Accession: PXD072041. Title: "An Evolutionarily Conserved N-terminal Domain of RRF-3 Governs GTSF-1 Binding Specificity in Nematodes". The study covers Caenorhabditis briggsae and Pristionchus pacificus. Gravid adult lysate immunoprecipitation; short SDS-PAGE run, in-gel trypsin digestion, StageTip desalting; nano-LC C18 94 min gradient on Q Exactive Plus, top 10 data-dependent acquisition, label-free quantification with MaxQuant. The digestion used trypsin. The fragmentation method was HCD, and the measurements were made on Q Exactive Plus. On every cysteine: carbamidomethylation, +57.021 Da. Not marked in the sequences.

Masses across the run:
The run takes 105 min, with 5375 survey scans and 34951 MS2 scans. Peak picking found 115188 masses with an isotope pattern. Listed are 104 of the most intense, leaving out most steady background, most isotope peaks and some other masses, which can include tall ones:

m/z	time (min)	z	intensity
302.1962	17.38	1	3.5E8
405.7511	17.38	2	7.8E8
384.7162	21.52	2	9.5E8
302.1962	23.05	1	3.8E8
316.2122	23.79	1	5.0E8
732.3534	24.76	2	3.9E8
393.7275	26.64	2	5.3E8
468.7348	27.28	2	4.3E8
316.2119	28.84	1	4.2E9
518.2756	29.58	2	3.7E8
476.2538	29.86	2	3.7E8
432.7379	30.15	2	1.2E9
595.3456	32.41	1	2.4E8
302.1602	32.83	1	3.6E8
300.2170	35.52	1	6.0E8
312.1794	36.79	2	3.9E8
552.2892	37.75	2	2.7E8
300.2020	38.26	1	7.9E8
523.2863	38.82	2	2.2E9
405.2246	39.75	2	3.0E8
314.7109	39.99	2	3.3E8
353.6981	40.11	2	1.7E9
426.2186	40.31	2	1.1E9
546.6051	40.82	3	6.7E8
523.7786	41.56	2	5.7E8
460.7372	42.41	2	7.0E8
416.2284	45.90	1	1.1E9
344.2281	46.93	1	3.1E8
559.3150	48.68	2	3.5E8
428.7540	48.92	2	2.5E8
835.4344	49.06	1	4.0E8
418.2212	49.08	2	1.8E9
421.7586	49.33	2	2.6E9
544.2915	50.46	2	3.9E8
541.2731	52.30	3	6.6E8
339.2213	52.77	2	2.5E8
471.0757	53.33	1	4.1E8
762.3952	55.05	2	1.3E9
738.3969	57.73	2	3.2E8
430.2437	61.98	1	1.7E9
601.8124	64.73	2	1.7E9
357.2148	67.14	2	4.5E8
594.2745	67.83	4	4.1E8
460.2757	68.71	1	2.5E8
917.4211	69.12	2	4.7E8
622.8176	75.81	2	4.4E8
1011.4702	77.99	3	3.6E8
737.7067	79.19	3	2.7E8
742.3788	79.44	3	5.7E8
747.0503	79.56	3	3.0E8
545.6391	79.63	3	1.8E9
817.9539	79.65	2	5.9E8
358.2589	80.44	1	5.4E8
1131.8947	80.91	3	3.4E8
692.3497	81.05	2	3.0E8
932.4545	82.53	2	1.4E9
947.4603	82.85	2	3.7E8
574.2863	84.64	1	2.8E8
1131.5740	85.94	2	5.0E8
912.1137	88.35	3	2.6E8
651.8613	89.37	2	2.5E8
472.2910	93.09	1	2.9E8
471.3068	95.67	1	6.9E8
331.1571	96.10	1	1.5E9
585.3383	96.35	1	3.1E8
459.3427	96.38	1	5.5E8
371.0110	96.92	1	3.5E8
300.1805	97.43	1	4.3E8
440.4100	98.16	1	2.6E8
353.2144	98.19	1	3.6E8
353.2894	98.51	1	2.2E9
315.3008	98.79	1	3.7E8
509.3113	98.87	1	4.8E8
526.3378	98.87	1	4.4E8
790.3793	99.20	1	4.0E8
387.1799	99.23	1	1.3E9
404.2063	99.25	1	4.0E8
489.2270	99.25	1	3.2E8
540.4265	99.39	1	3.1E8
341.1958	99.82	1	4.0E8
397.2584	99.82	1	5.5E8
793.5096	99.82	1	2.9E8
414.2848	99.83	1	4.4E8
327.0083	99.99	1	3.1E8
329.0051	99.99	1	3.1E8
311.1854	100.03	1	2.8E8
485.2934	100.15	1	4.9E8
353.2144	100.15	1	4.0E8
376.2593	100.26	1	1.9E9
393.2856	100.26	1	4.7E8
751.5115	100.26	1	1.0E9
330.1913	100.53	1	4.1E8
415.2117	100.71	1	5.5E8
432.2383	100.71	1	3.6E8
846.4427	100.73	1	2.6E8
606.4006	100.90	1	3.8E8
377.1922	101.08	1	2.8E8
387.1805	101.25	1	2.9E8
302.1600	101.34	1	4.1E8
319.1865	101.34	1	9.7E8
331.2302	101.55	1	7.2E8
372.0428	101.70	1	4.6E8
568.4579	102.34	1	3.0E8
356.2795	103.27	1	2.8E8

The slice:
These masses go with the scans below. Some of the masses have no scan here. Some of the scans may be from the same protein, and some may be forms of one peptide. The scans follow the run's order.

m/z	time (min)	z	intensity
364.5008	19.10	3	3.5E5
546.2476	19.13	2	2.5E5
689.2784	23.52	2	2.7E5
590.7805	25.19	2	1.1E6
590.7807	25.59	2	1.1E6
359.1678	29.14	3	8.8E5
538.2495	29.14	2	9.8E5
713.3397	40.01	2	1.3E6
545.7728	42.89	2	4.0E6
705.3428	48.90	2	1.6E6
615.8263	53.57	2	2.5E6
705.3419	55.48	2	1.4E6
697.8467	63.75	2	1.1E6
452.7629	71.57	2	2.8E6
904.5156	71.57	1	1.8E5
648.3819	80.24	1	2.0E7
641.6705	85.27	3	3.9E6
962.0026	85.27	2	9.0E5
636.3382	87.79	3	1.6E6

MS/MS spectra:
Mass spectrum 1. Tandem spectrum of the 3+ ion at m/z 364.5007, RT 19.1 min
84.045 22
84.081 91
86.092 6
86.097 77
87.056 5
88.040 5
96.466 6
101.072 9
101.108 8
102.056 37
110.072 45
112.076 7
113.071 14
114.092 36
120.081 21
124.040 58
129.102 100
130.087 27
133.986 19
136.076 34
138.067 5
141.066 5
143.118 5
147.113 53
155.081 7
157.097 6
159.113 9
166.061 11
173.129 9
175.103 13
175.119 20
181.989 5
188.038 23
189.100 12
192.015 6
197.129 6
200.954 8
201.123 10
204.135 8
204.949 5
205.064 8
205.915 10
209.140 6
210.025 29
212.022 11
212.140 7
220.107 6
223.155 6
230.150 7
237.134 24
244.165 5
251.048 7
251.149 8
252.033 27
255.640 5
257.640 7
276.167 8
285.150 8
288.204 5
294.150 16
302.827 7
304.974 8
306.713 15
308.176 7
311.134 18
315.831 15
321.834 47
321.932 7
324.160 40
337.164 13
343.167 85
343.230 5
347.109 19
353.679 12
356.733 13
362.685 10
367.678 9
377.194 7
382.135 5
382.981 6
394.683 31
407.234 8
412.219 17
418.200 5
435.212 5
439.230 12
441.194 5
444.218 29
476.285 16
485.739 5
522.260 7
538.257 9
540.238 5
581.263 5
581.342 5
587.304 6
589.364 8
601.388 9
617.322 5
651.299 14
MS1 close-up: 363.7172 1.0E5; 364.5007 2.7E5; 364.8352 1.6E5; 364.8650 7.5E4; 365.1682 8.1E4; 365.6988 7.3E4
Proposed sequence: GM[+15.9949]VHEDLM[+15.9949]K
Reliability: 0.99
Source protein: Uncharacterized protein (WBGene00104946, A0A8R1YFW3, Pristionchus pacificus)
Ions assigned:
- 84.045: imm E-18
- 84.081: imm K-17
- 86.097: imm L/I
- 88.040: imm D
- 101.108: imm K
- 102.056: imm E
- 110.072: imm H
- 129.102: y1-18
- 130.087: y1-17
- 141.066: b2-64
- 147.113: y1
- 205.064: b2
- 230.150: y2-64
- 294.150: y2
- 343.167: p-64^3
- 362.685: y6-64^2
- 377.194: b4-64
- 382.135: internal-HED
- 394.683: y6^2
- 407.234: y3
- 412.219: y7-64^2
- 435.212: y7-18^2
- 441.194: b4
- 444.218: y7^2
- 522.260: y4
- 587.304: y5-64
- 651.299: y5

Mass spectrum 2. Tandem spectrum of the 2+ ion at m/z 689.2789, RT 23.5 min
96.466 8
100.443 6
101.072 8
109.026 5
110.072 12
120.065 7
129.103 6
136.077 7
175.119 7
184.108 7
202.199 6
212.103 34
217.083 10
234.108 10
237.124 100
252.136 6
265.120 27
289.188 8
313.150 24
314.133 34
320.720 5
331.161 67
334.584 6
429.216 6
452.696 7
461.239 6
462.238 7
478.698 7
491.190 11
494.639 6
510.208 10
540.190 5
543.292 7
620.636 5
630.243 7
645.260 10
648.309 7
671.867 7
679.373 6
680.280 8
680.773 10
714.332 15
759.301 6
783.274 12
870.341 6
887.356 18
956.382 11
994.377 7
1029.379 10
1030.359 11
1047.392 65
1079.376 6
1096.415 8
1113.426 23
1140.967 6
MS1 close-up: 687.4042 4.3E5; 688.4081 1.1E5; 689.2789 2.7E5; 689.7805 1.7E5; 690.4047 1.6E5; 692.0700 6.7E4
Proposed sequence: TYGDAHNQCPNT
Reliability: 0.99
Source protein: Uncharacterized protein (WBGene00104946, A0A8R1YFW3, Pristionchus pacificus)
Ions assigned:
- 101.072: imm Q
- 110.072: imm H
- 120.065: y1
- 136.077: imm Y
- 184.108: internal-PN-28
- 212.103: internal-PN
- 217.083: y2-17
- 234.108: y2
- 237.124: a2
- 265.120: b2
- 313.150: y3-18
- 314.133: y3-17
- 331.161: y3
- 491.190: y4
- 630.243: y11-17^2
- 645.260: b6
- 680.280: p-18^2
- 680.773: p-17^2
- 759.301: b7
- 870.341: y7
- 887.356: b8
- 1029.379: b9-18
- 1030.359: b9-17
- 1047.392: b9
- 1096.415: y10-17
- 1113.426: y10

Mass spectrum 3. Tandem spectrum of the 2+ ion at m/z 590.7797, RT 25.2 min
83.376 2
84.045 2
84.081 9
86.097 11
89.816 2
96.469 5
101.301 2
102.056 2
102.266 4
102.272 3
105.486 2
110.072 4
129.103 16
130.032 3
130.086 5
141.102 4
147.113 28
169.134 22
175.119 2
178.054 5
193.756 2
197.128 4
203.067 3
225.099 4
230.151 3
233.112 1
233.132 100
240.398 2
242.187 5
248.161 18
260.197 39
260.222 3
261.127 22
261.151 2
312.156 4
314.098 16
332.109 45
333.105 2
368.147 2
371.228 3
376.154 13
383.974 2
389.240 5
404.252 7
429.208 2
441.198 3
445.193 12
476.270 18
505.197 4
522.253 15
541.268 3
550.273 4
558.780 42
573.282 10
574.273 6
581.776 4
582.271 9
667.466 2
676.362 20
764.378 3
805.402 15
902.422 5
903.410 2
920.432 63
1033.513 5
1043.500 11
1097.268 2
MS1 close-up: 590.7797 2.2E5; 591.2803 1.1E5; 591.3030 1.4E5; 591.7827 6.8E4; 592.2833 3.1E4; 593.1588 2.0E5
Proposed sequence: M[+15.9949]IDESGQGVTK
Reliability: 0.99
Source protein: Uncharacterized protein (WBGene00104946, A0A8R1YFW3, Pristionchus pacificus)
Ions assigned:
- 84.045: imm E-18
- 84.081: imm K-17
- 86.097: imm L/I
- 102.056: imm E
- 129.103: y1-18
- 130.086: y1-17
- 147.113: y1
- 197.128: b2-64
- 230.151: y2-18
- 233.132: a2
- 248.161: y2
- 261.127: b2
- 312.156: b3-64
- 314.098: internal-DES-18
- 332.109: internal-DES
- 376.154: b3
- 404.252: y4
- 441.198: b4-64
- 445.193: internal-IDES
- 505.197: b4
- 558.780: p-64^2
- 581.776: p-18^2
- 582.271: p-17^2
- 676.362: y7
- 805.402: y8
- 902.422: y9-18
- 903.410: y9-17
- 920.432: y9
- 1033.513: y10

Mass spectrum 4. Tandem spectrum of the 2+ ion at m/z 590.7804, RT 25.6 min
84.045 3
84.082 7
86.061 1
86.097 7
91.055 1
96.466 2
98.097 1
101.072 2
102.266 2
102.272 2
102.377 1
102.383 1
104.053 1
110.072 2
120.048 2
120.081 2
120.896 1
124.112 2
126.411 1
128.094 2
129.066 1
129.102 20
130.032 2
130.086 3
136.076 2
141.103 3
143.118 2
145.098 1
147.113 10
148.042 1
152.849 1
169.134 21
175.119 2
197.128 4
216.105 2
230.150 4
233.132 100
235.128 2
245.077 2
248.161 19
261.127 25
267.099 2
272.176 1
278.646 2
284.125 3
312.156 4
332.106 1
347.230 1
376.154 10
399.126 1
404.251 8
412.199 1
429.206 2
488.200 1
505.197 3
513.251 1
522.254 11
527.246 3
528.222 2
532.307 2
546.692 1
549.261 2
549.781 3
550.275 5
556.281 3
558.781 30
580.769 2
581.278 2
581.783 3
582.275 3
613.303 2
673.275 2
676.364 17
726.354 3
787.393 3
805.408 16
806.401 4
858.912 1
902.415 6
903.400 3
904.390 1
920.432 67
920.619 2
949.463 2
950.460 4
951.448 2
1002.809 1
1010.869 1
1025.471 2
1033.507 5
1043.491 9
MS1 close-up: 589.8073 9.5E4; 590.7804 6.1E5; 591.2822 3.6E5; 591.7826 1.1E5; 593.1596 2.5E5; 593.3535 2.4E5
Same precursor as scan 3 and at about the same time. Shared peaks include that scan's b4, y1, y2, y4, y7, y8, y9 and y10.
Proposed sequence: M[+15.9949]IDESGQGVTK
Reliability: 0.99
Source protein: Uncharacterized protein (WBGene00104946, A0A8R1YFW3, Pristionchus pacificus)
Ions assigned:
- 84.045: imm E-18
- 84.082: imm K-17
- 86.097: imm L/I
- 101.072: imm Q
- 104.053: imm M
- 120.048: a1
- 129.102: y1-18
- 130.086: y1-17
- 147.113: y1
- 197.128: b2-64
- 230.150: y2-18
- 233.132: a2
- 245.077: internal-DE
- 248.161: y2
- 261.127: b2
- 312.156: b3-64
- 332.106: internal-DES
- 347.230: y3
- 376.154: b3
- 404.251: y4
- 505.197: b4
- 532.307: y5
- 558.781: p-64^2
- 676.364: y7
- 787.393: y8-18
- 805.408: y8
- 902.415: y9-18
- 903.400: y9-17
- 920.432: y9
- 1033.507: y10

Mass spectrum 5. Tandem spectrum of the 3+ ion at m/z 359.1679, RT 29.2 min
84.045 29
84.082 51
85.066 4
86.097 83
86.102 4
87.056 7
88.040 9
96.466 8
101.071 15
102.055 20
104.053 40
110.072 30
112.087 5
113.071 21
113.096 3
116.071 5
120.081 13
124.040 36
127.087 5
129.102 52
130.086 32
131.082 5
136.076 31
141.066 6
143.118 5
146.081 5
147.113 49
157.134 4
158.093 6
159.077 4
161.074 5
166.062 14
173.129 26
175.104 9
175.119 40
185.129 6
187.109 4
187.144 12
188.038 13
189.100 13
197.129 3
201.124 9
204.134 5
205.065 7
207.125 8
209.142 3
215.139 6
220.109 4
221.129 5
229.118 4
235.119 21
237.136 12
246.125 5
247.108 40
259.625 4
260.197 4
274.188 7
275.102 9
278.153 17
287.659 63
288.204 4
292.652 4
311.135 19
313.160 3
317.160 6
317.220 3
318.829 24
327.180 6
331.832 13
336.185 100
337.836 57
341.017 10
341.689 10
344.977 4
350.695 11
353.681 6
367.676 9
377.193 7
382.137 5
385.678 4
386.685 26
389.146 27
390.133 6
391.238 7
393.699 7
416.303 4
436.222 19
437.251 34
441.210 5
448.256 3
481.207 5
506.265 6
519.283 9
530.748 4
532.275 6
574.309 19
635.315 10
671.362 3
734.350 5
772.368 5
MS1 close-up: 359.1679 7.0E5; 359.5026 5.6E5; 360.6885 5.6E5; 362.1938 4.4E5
Against scan 1, the neutral mass is about 16.00 Da lighter. Shared peaks include that scan's b2 and y1. Shifted by that mass, divided by the ion's charge: that scan's y2 to 278.153, y3 to 391.238, y4 to 506.265, y6^2 to 386.685, y7^2 to 436.222.
Proposed sequence: GM[+15.9949]VHEDLMK
Reliability: 0.99
Source protein: Uncharacterized protein (WBGene00104946, A0A8R1YFW3, Pristionchus pacificus)
Ions assigned:
- 84.045: imm E-18
- 84.082: imm K-17
- 86.097: imm L/I
- 88.040: imm D
- 102.055: imm E
- 104.053: imm M
- 110.072: imm H
- 129.102: y1-18
- 130.086: y1-17
- 141.066: b2-64
- 147.113: y1
- 205.065: b2
- 278.153: y2
- 337.836: p-64^3
- 377.193: b4-64
- 382.137: internal-HED
- 386.685: y6^2
- 391.238: y3
- 436.222: y7^2
- 481.207: internal-VHED
- 506.265: y4
- 734.350: b7-64
- 772.368: y6

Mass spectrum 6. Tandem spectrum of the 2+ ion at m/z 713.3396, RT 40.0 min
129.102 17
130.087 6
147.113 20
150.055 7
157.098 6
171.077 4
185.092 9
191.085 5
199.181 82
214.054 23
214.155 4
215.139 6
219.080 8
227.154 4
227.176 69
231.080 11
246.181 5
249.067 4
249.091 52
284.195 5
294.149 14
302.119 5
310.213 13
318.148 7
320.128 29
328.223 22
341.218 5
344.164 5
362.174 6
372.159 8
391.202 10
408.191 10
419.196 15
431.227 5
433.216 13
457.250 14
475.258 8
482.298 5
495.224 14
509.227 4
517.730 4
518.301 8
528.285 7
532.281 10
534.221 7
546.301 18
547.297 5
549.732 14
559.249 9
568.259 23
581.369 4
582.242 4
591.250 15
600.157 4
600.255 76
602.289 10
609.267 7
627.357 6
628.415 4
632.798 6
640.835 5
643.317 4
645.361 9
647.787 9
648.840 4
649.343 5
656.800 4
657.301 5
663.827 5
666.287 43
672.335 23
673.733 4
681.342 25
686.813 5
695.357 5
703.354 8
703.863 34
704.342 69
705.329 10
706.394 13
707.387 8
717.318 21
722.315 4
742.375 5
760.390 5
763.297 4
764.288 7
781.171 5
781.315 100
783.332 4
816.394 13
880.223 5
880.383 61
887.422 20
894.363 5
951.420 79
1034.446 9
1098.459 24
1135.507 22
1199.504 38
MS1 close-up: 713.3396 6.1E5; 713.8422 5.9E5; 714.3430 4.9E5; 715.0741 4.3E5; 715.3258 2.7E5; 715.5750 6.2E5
Proposed sequence: LLTM[+15.9949]AVDGNSNM[+15.9949]K
Reliability: 0.99
Source protein: Uncharacterized protein (WBGene00104946, A0A8R1YFW3, Pristionchus pacificus)
Ions assigned:
- 129.102: y1-18
- 130.087: y1-17
- 147.113: y1
- 191.085: internal-M[+15.9949]A-28
- 199.181: a2
- 215.139: internal-LT
- 219.080: internal-M[+15.9949]A
- 227.176: b2
- 231.080: internal-TM[+15.9949]-18
- 249.091: internal-TM[+15.9949]
- 294.149: y2
- 302.119: internal-TM[+15.9949]A-18
- 310.213: b3-18
- 318.148: internal-M[+15.9949]AV
- 320.128: internal-TM[+15.9949]A
- 328.223: b3
- 344.164: internal-LTM[+15.9949]-18
- 362.174: internal-LTM[+15.9949]
- 408.191: y3
- 419.196: internal-TM[+15.9949]AV
- 431.227: y4-64
- 457.250: b4-18
- 475.258: b4
- 482.298: b5-64
- 495.224: y4
- 517.730: y10-64^2
- 518.301: a5
- 528.285: b5-18
- 546.301: b5
- 549.732: y10^2
- 568.259: y11-64^2
- 581.369: b6-64
- 591.250: y5-18
- 600.255: y11^2
- 602.289: y6-64
- 609.267: y5
- 627.357: b6-18
- 645.361: b6
- 647.787: y12-18^2
- 656.800: y12^2
- 657.301: y12^2 isotope
- 666.287: y6
- 681.342: p-64^2
- 717.318: y7-64
- 742.375: b7-18
- 760.390: b7
- 764.288: y7-17
- 781.315: y7
- 880.383: y8
- 887.422: y9-64
- 951.420: y9
- 1098.459: y10
- 1135.507: y11-64
- 1199.504: y11

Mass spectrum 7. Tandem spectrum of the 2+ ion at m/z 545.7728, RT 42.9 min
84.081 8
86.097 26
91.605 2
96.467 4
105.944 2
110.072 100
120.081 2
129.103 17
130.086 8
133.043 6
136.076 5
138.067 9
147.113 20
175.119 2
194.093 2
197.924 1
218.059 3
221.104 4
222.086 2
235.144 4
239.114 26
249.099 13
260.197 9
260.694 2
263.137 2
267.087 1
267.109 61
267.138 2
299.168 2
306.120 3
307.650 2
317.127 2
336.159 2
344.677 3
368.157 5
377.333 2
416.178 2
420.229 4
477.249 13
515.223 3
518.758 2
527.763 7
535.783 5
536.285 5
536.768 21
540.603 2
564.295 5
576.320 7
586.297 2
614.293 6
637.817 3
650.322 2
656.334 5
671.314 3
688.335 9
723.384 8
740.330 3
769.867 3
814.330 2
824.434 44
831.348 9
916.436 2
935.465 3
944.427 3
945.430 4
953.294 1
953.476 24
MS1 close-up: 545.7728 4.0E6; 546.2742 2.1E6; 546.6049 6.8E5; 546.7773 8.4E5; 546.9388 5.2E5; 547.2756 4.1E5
Proposed sequence: HETFVGCLK
Reliability: 0.99
Source protein: Uncharacterized protein (WBGene00104946, A0A8R1YFW3, Pristionchus pacificus)
Ions assigned:
- 84.081: imm K-17
- 86.097: imm L/I
- 110.072: imm H
- 120.081: imm F
- 129.103: y1-18
- 130.086: y1-17
- 133.043: imm C(cam)
- 147.113: y1
- 218.059: internal-GC
- 239.114: a2
- 249.099: b2-18
- 260.197: y2
- 267.109: b2
- 307.650: b5^2
- 317.127: internal-VGC
- 336.159: b6^2
- 368.157: b3
- 416.178: b7^2
- 420.229: y3
- 477.249: y4
- 515.223: b4
- 536.768: p-18^2
- 576.320: y5
- 586.297: a5
- 614.293: b5
- 671.314: b6
- 723.384: y6
- 824.434: y7
- 831.348: b7
- 916.436: a8
- 935.465: y8-18
- 944.427: b8
- 953.476: y8

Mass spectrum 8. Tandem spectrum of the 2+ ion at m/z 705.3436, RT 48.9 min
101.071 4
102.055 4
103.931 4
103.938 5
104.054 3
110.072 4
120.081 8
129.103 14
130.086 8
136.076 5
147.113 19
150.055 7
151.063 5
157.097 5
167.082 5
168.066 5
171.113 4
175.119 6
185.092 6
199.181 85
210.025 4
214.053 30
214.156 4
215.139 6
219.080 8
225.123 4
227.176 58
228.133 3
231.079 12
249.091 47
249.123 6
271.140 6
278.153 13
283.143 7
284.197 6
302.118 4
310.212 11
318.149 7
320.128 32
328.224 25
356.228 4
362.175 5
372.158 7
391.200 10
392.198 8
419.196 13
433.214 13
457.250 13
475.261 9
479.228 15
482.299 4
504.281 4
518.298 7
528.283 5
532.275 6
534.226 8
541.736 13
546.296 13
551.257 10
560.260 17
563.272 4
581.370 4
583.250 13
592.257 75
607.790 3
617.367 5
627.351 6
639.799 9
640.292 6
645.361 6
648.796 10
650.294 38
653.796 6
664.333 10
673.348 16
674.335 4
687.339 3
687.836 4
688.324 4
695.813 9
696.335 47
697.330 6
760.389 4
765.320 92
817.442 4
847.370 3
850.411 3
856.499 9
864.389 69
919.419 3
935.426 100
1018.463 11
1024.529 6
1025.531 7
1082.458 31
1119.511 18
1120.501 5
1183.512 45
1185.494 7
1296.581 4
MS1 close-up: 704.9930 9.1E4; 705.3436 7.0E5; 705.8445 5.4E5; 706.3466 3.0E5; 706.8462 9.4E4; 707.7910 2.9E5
Relative to scan 6, the neutral mass is about 15.99 Da lighter. The peaks in common include that scan's b2, b3, b4, b5, b6, b7 and y1. Moved by the same mass: scan 6's y2 to 278.153, y3 to 392.198, y4 to 479.228, y6 to 650.294, y7 to 765.320.
Proposed sequence: LLTM[+15.9949]AVDGNSNMK
Reliability: 0.99
Source protein: Uncharacterized protein (WBGene00104946, A0A8R1YFW3, Pristionchus pacificus)
Ions assigned:
- 104.054: imm M
- 129.103: y1-18
- 130.086: y1-17
- 147.113: y1
- 171.113: internal-AV
- 199.181: a2
- 215.139: internal-LT
- 219.080: internal-M[+15.9949]A
- 227.176: b2
- 231.079: internal-TM[+15.9949]-18
- 249.091: internal-TM[+15.9949]
- 278.153: y2
- 302.118: internal-TM[+15.9949]A-18
- 310.212: b3-18
- 318.149: internal-M[+15.9949]AV
- 320.128: internal-TM[+15.9949]A
- 328.224: b3
- 362.175: internal-LTM[+15.9949]
- 392.198: y3
- 419.196: internal-TM[+15.9949]AV
- 433.214: internal-LTM[+15.9949]A
- 457.250: b4-18
- 475.261: b4
- 479.228: y4
- 482.299: b5-64
- 518.298: a5
- 528.283: b5-18
- 541.736: y10^2
- 546.296: b5
- 560.260: y11-64^2
- 581.370: b6-64
- 583.250: y11-18^2
- 592.257: y11^2
- 617.367: a6
- 627.351: b6-18
- 639.799: y12-18^2
- 640.292: y12-17^2
- 645.361: b6
- 648.796: y12^2
- 650.294: y6
- 696.335: p-18^2
- 760.389: b7
- 765.320: y7
- 847.370: y8-17
- 864.389: y8
- 935.426: y9
- 1018.463: y10-64
- 1082.458: y10
- 1119.511: y11-64
- 1183.512: y11
- 1296.581: y12

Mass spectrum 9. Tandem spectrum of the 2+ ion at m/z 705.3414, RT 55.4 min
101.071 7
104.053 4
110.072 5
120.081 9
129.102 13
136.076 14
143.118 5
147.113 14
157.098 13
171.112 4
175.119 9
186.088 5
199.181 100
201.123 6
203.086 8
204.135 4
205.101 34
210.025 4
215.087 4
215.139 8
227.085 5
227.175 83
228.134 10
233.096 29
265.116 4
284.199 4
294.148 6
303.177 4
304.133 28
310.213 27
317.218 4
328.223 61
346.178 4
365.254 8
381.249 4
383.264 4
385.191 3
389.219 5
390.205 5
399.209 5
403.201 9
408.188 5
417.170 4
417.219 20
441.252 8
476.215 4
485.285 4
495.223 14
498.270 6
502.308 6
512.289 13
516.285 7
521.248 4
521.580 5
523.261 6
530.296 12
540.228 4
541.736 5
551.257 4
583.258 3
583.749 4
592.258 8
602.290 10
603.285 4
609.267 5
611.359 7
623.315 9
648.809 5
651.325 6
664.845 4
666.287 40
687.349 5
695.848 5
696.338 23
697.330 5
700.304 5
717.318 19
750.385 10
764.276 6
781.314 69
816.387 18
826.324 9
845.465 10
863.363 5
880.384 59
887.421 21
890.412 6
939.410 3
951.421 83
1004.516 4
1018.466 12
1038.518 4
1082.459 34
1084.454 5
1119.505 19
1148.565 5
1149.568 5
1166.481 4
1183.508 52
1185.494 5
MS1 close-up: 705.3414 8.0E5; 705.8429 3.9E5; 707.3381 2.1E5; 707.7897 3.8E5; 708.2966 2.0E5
Same precursor as scan 8, but 7 min later. A modification may sit on another residue here, which would move the fragments between the two sites. Shared peaks include that scan's b2, b3, y1, y10, y10^2, y11 and y11^2.
Proposed sequence: LLTMAVDGNSNM[+15.9949]K
Reliability: 0.99
Source protein: Uncharacterized protein (WBGene00104946, A0A8R1YFW3, Pristionchus pacificus)
Ions assigned:
- 104.053: imm M
- 129.102: y1-18
- 143.118: internal-AV-28
- 147.113: y1
- 171.112: internal-AV
- 199.181: a2
- 203.086: internal-MA
- 205.101: internal-TM-28
- 215.087: internal-TM-18
- 215.139: internal-LT
- 227.175: b2
- 233.096: internal-TM
- 294.148: y2
- 304.133: internal-TMA
- 310.213: b3-18
- 328.223: b3
- 346.178: internal-LTM
- 403.201: internal-TMAV
- 408.188: y3
- 417.219: internal-LTMA
- 441.252: b4-18
- 476.215: y9^2
- 495.223: y4
- 502.308: a5
- 512.289: b5-18
- 530.296: b5
- 541.736: y10^2
- 583.258: y11-18^2
- 583.749: y11-17^2
- 592.258: y11^2
- 602.290: y6-64
- 609.267: y5
- 611.359: b6-18
- 666.287: y6
- 696.338: p-18^2
- 717.318: y7-64
- 781.314: y7
- 816.387: y8-64
- 863.363: y8-17
- 880.384: y8
- 887.421: y9-64
- 951.421: y9
- 1018.466: y10-64
- 1082.459: y10
- 1119.505: y11-64
- 1166.481: y11-17
- 1183.508: y11

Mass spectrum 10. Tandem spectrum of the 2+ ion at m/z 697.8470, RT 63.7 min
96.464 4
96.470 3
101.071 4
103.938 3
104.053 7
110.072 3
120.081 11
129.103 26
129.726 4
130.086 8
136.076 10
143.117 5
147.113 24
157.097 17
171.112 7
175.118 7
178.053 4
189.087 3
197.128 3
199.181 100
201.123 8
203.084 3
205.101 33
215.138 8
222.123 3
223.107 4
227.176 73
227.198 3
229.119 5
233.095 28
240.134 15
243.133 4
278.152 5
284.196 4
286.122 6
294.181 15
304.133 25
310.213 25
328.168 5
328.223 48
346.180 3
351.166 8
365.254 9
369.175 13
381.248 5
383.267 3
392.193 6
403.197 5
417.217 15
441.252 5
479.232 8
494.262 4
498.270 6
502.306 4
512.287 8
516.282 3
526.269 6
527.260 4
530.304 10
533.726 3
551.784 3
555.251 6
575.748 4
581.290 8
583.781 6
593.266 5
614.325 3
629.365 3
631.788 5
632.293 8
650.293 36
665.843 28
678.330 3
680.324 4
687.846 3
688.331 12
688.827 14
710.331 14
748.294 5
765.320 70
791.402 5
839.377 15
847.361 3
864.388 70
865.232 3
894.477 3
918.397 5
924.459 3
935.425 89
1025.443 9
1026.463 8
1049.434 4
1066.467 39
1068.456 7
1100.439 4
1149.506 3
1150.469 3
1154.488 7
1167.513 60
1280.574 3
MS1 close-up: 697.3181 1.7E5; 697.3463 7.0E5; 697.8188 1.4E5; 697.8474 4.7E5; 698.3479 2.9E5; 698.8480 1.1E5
Proposed sequence: LLTMAVDGNSNMK picked at isotope +1
Reliability: 0.99
Source protein: Uncharacterized protein (WBGene00104946, A0A8R1YFW3, Pristionchus pacificus)
Ions assigned:
- 104.053: imm M
- 129.103: y1-18
- 130.086: y1-17
- 143.117: internal-AV-28
- 147.113: y1
- 171.112: internal-AV
- 197.128: internal-LT-18
- 199.181: a2
- 203.084: internal-MA
- 205.101: internal-TM-28
- 215.138: internal-LT
- 227.176: b2
- 233.095: internal-TM
- 278.152: y2
- 286.122: internal-TMA-18
- 304.133: internal-TMA
- 310.213: b3-18
- 328.168: internal-LTM-18
- 328.223: b3
- 346.180: internal-LTM
- 392.193: y3
- 417.217: internal-LTMA
- 441.252: b4-18
- 479.232: y4
- 502.306: a5
- 512.287: b5-18
- 530.304: b5
- 575.748: y11-17^2
- 593.266: y5
- 629.365: b6
- 650.293: y6
- 688.827: p-17^2
- 748.294: y7-17
- 765.320: y7
- 847.361: y8-17
- 864.388: y8
- 918.397: y9-17
- 935.425: y9
- 1049.434: y10-17
- 1066.467: y10
- 1149.506: y11-18
- 1167.513: y11

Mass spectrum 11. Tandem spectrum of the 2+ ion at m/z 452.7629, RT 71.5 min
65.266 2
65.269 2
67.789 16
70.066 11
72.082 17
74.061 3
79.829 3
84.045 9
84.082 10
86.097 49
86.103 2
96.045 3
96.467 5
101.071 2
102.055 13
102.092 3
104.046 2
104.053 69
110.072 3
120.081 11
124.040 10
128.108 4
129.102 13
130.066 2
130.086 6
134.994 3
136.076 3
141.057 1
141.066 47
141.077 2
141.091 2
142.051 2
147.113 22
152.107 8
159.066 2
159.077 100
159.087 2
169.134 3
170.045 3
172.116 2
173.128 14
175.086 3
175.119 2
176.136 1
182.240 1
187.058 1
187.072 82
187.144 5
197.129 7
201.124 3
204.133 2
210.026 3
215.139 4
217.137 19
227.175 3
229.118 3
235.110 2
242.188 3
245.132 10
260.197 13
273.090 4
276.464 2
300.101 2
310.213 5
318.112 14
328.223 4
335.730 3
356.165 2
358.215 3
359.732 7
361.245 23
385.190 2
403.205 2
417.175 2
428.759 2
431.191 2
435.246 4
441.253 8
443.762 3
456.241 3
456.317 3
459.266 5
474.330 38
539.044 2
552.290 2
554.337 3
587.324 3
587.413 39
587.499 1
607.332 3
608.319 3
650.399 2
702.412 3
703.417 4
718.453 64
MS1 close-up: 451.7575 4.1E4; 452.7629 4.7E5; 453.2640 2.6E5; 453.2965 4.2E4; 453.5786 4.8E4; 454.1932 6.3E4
Proposed sequence: GEMILTLK
Reliability: 0.99
Source protein: Uncharacterized protein (WBGene00104946, A0A8R1YFW3, Pristionchus pacificus)
Ions assigned:
- 74.061: imm T
- 84.045: imm E-18
- 84.082: imm K-17
- 86.097: imm L/I
- 102.055: imm E
- 104.053: imm M
- 129.102: y1-18
- 130.086: y1-17
- 147.113: y1
- 159.077: a2
- 187.072: b2
- 187.144: internal-LT-28
- 197.129: internal-LT-18
- 215.139: internal-LT
- 217.137: internal-MI-28
- 227.175: internal-IL
- 242.188: y2-18
- 245.132: internal-MI
- 260.197: y2
- 300.101: b3-18
- 310.213: internal-ILT-18
- 318.112: b3
- 328.223: internal-ILT
- 358.215: internal-MIL
- 359.732: y6^2
- 361.245: y3
- 443.762: p-18^2
- 456.317: y4-18
- 459.266: internal-MILT
- 474.330: y4
- 587.413: y5
- 718.453: y6

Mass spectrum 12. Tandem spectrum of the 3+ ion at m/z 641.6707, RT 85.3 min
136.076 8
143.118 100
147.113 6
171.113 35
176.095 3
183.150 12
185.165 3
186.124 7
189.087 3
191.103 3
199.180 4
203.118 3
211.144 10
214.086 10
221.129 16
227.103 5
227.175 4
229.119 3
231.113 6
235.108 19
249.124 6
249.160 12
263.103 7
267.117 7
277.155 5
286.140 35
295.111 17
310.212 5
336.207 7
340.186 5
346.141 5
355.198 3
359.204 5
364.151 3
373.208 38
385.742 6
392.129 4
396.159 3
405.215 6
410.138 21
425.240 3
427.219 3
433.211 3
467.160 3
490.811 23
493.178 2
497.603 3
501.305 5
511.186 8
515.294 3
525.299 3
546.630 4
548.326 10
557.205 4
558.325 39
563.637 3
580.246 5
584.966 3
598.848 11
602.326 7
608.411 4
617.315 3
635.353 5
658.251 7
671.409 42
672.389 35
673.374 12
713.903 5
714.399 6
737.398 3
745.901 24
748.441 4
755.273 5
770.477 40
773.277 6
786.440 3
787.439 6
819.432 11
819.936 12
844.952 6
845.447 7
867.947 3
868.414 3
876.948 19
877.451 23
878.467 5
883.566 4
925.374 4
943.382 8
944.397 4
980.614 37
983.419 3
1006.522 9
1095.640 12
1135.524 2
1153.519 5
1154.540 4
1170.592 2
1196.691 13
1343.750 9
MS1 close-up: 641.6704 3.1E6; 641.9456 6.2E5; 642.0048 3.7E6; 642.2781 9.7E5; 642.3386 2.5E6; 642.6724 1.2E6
Proposed sequence: GIDFM[+15.9949]FTDPIVLGKPEK
Reliability: 0.99
Source protein: Uncharacterized protein (WBGene00104946, A0A8R1YFW3, Pristionchus pacificus)
Ions assigned:
- 143.118: a2
- 147.113: y1
- 171.113: b2
- 183.150: internal-PI-28
- 186.124: internal-GK
- 211.144: internal-PI
- 221.129: internal-FT-28
- 227.103: internal-PE
- 229.119: internal-ID
- 231.113: internal-FT-18
- 235.108: internal-DF-28
- 249.124: internal-FT
- 263.103: internal-DF
- 267.117: internal-FM[+15.9949]-28
- 286.140: b3
- 295.111: internal-FM[+15.9949]
- 310.212: internal-PIV
- 336.207: y6^2
- 346.141: internal-FTD-18
- 355.198: y3-18
- 364.151: internal-FTD
- 373.208: y3
- 385.742: y7^2
- 396.159: internal-M[+15.9949]FT
- 405.215: a4
- 410.138: internal-DFM[+15.9949]
- 425.240: internal-DPIV
- 427.219: internal-TDPI
- 433.211: b4
- 490.811: y9^2
- 501.305: y4
- 511.186: internal-M[+15.9949]FTD
- 548.326: y10^2
- 557.205: internal-DFM[+15.9949]F
- 558.325: y5
- 580.246: b5
- 584.966: y15^3
- 598.848: y11^2
- 608.411: internal-PIVLGK
- 671.409: y6
- 672.389: y12^2
- 713.903: y13-64^2
- 714.399: y13-64^2 isotope
- 745.901: y13^2
- 770.477: y7
- 787.439: y14-64^2
- 819.432: y14^2
- 819.936: y14^2 isotope
- 844.952: y15-64^2
- 845.447: y15-64^2 isotope
- 867.947: y15-18^2
- 876.948: y15^2
- 877.451: y15^2 isotope
- 883.566: y8
- 925.374: b8-18
- 943.382: b8
- 980.614: y9
- 1095.640: y10
- 1153.519: b10
- 1196.691: y11
- 1343.750: y12

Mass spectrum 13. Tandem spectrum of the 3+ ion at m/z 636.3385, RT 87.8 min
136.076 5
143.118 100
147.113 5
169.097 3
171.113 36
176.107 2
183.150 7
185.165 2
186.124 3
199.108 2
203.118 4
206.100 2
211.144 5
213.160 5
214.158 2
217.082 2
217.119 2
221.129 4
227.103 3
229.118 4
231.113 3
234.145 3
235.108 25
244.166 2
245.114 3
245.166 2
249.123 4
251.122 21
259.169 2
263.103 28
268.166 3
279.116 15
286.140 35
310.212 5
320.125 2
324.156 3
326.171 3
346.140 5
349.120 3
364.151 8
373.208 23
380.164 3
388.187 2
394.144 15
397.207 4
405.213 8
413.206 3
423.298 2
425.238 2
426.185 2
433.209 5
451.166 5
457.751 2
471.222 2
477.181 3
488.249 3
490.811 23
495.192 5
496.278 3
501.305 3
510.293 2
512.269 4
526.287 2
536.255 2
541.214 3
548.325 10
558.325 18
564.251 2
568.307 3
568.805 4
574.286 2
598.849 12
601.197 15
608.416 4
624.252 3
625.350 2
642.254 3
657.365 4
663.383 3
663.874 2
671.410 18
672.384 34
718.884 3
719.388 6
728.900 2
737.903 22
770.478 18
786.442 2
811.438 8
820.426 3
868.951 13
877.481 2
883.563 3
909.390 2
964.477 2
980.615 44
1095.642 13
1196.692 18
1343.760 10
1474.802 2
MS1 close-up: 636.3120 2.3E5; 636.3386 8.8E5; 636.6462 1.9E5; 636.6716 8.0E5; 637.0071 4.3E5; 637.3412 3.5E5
Relative to scan 12, the neutral mass is about 16.00 Da lighter. Shared peaks include that scan's y9, y9^2, y10, y10^2, y11, y11^2, y12 and y12^2. Shifted by that mass, divided by the ion's charge: that scan's b5 to 564.251, y13^2 to 737.903, y14^2 to 811.438, y15^2 to 868.951.
Proposed sequence: GIDFMFTDPIVLGKPEK
Reliability: 0.99
Source protein: Uncharacterized protein (WBGene00104946, A0A8R1YFW3, Pristionchus pacificus)
Ions assigned:
- 143.118: a2
- 147.113: y1
- 171.113: b2
- 183.150: internal-PI-28
- 185.165: internal-IV-28
- 186.124: internal-GK
- 199.108: internal-PE-28
- 211.144: internal-PI
- 213.160: internal-IV
- 217.082: internal-TD
- 221.129: internal-FT-28
- 227.103: internal-PE
- 229.118: internal-ID
- 231.113: internal-FT-18
- 235.108: internal-DF-28
- 249.123: internal-FT
- 251.122: internal-FM-28
- 263.103: internal-DF
- 279.116: internal-FM
- 286.140: b3
- 310.212: internal-PIV
- 326.171: internal-DPI
- 346.140: internal-FTD-18
- 364.151: internal-FTD
- 373.208: y3
- 380.164: internal-MFT
- 394.144: internal-DFM
- 405.213: a4
- 423.298: internal-PIVL
- 425.238: internal-DPIV
- 426.185: internal-FMF
- 433.209: b4
- 490.811: y9^2
- 495.192: internal-MFTD
- 501.305: y4
- 536.255: a5
- 541.214: internal-DFMF
- 548.325: y10^2
- 558.325: y5
- 564.251: b5
- 598.849: y11^2
- 608.416: internal-PIVLGK
- 663.383: y12-18^2
- 663.874: y12-17^2
- 671.410: y6
- 672.384: y12^2
- 728.900: y13-18^2
- 737.903: y13^2
- 770.478: y7
- 811.438: y14^2
- 868.951: y15^2
- 883.563: y8
- 909.390: b8-18
- 980.615: y9
- 1095.642: y10
- 1196.692: y11
- 1343.760: y12
- 1474.802: y13

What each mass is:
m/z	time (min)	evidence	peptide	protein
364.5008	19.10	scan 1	GM[+15.9949]VHEDLM[+15.9949]K	Uncharacterized protein (A0A8R1YFW3)
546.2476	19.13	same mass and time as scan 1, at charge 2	GM[+15.9949]VHEDLM[+15.9949]K	Uncharacterized protein (A0A8R1YFW3)
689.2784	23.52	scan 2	TYGDAHNQCPNT	Uncharacterized protein (A0A8R1YFW3)
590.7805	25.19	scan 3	M[+15.9949]IDESGQGVTK	Uncharacterized protein (A0A8R1YFW3)
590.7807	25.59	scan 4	M[+15.9949]IDESGQGVTK	Uncharacterized protein (A0A8R1YFW3)
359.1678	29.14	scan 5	GM[+15.9949]VHEDLMK	Uncharacterized protein (A0A8R1YFW3)
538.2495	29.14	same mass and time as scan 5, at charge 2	GM[+15.9949]VHEDLMK	Uncharacterized protein (A0A8R1YFW3)
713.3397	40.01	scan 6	LLTM[+15.9949]AVDGNSNM[+15.9949]K	Uncharacterized protein (A0A8R1YFW3)
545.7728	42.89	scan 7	HETFVGCLK	Uncharacterized protein (A0A8R1YFW3)
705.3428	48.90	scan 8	LLTM[+15.9949]AVDGNSNMK	Uncharacterized protein (A0A8R1YFW3)
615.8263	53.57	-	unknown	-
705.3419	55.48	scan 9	LLTMAVDGNSNM[+15.9949]K	Uncharacterized protein (A0A8R1YFW3)
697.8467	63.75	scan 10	LLTMAVDGNSNMK picked at isotope +1	Uncharacterized protein (A0A8R1YFW3)
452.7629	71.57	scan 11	GEMILTLK	Uncharacterized protein (A0A8R1YFW3)
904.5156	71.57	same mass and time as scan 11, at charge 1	GEMILTLK	Uncharacterized protein (A0A8R1YFW3)
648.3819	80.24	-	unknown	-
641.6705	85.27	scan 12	GIDFM[+15.9949]FTDPIVLGKPEK	Uncharacterized protein (A0A8R1YFW3)
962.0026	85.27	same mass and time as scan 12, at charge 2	GIDFM[+15.9949]FTDPIVLGKPEK	Uncharacterized protein (A0A8R1YFW3)
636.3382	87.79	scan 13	GIDFMFTDPIVLGKPEK	Uncharacterized protein (A0A8R1YFW3)

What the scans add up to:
- Scans 1, 2, 3, 4, 5, 6, 7, 8, 9, 10, 11, 12 and 13: 7 peptides of Uncharacterized protein (WBGene00104946, A0A8R1YFW3, Pristionchus pacificus). These scans cover residues 3544-3551, 3586-3598, 3604-3649 and 3671-3682 of its 3682 residues.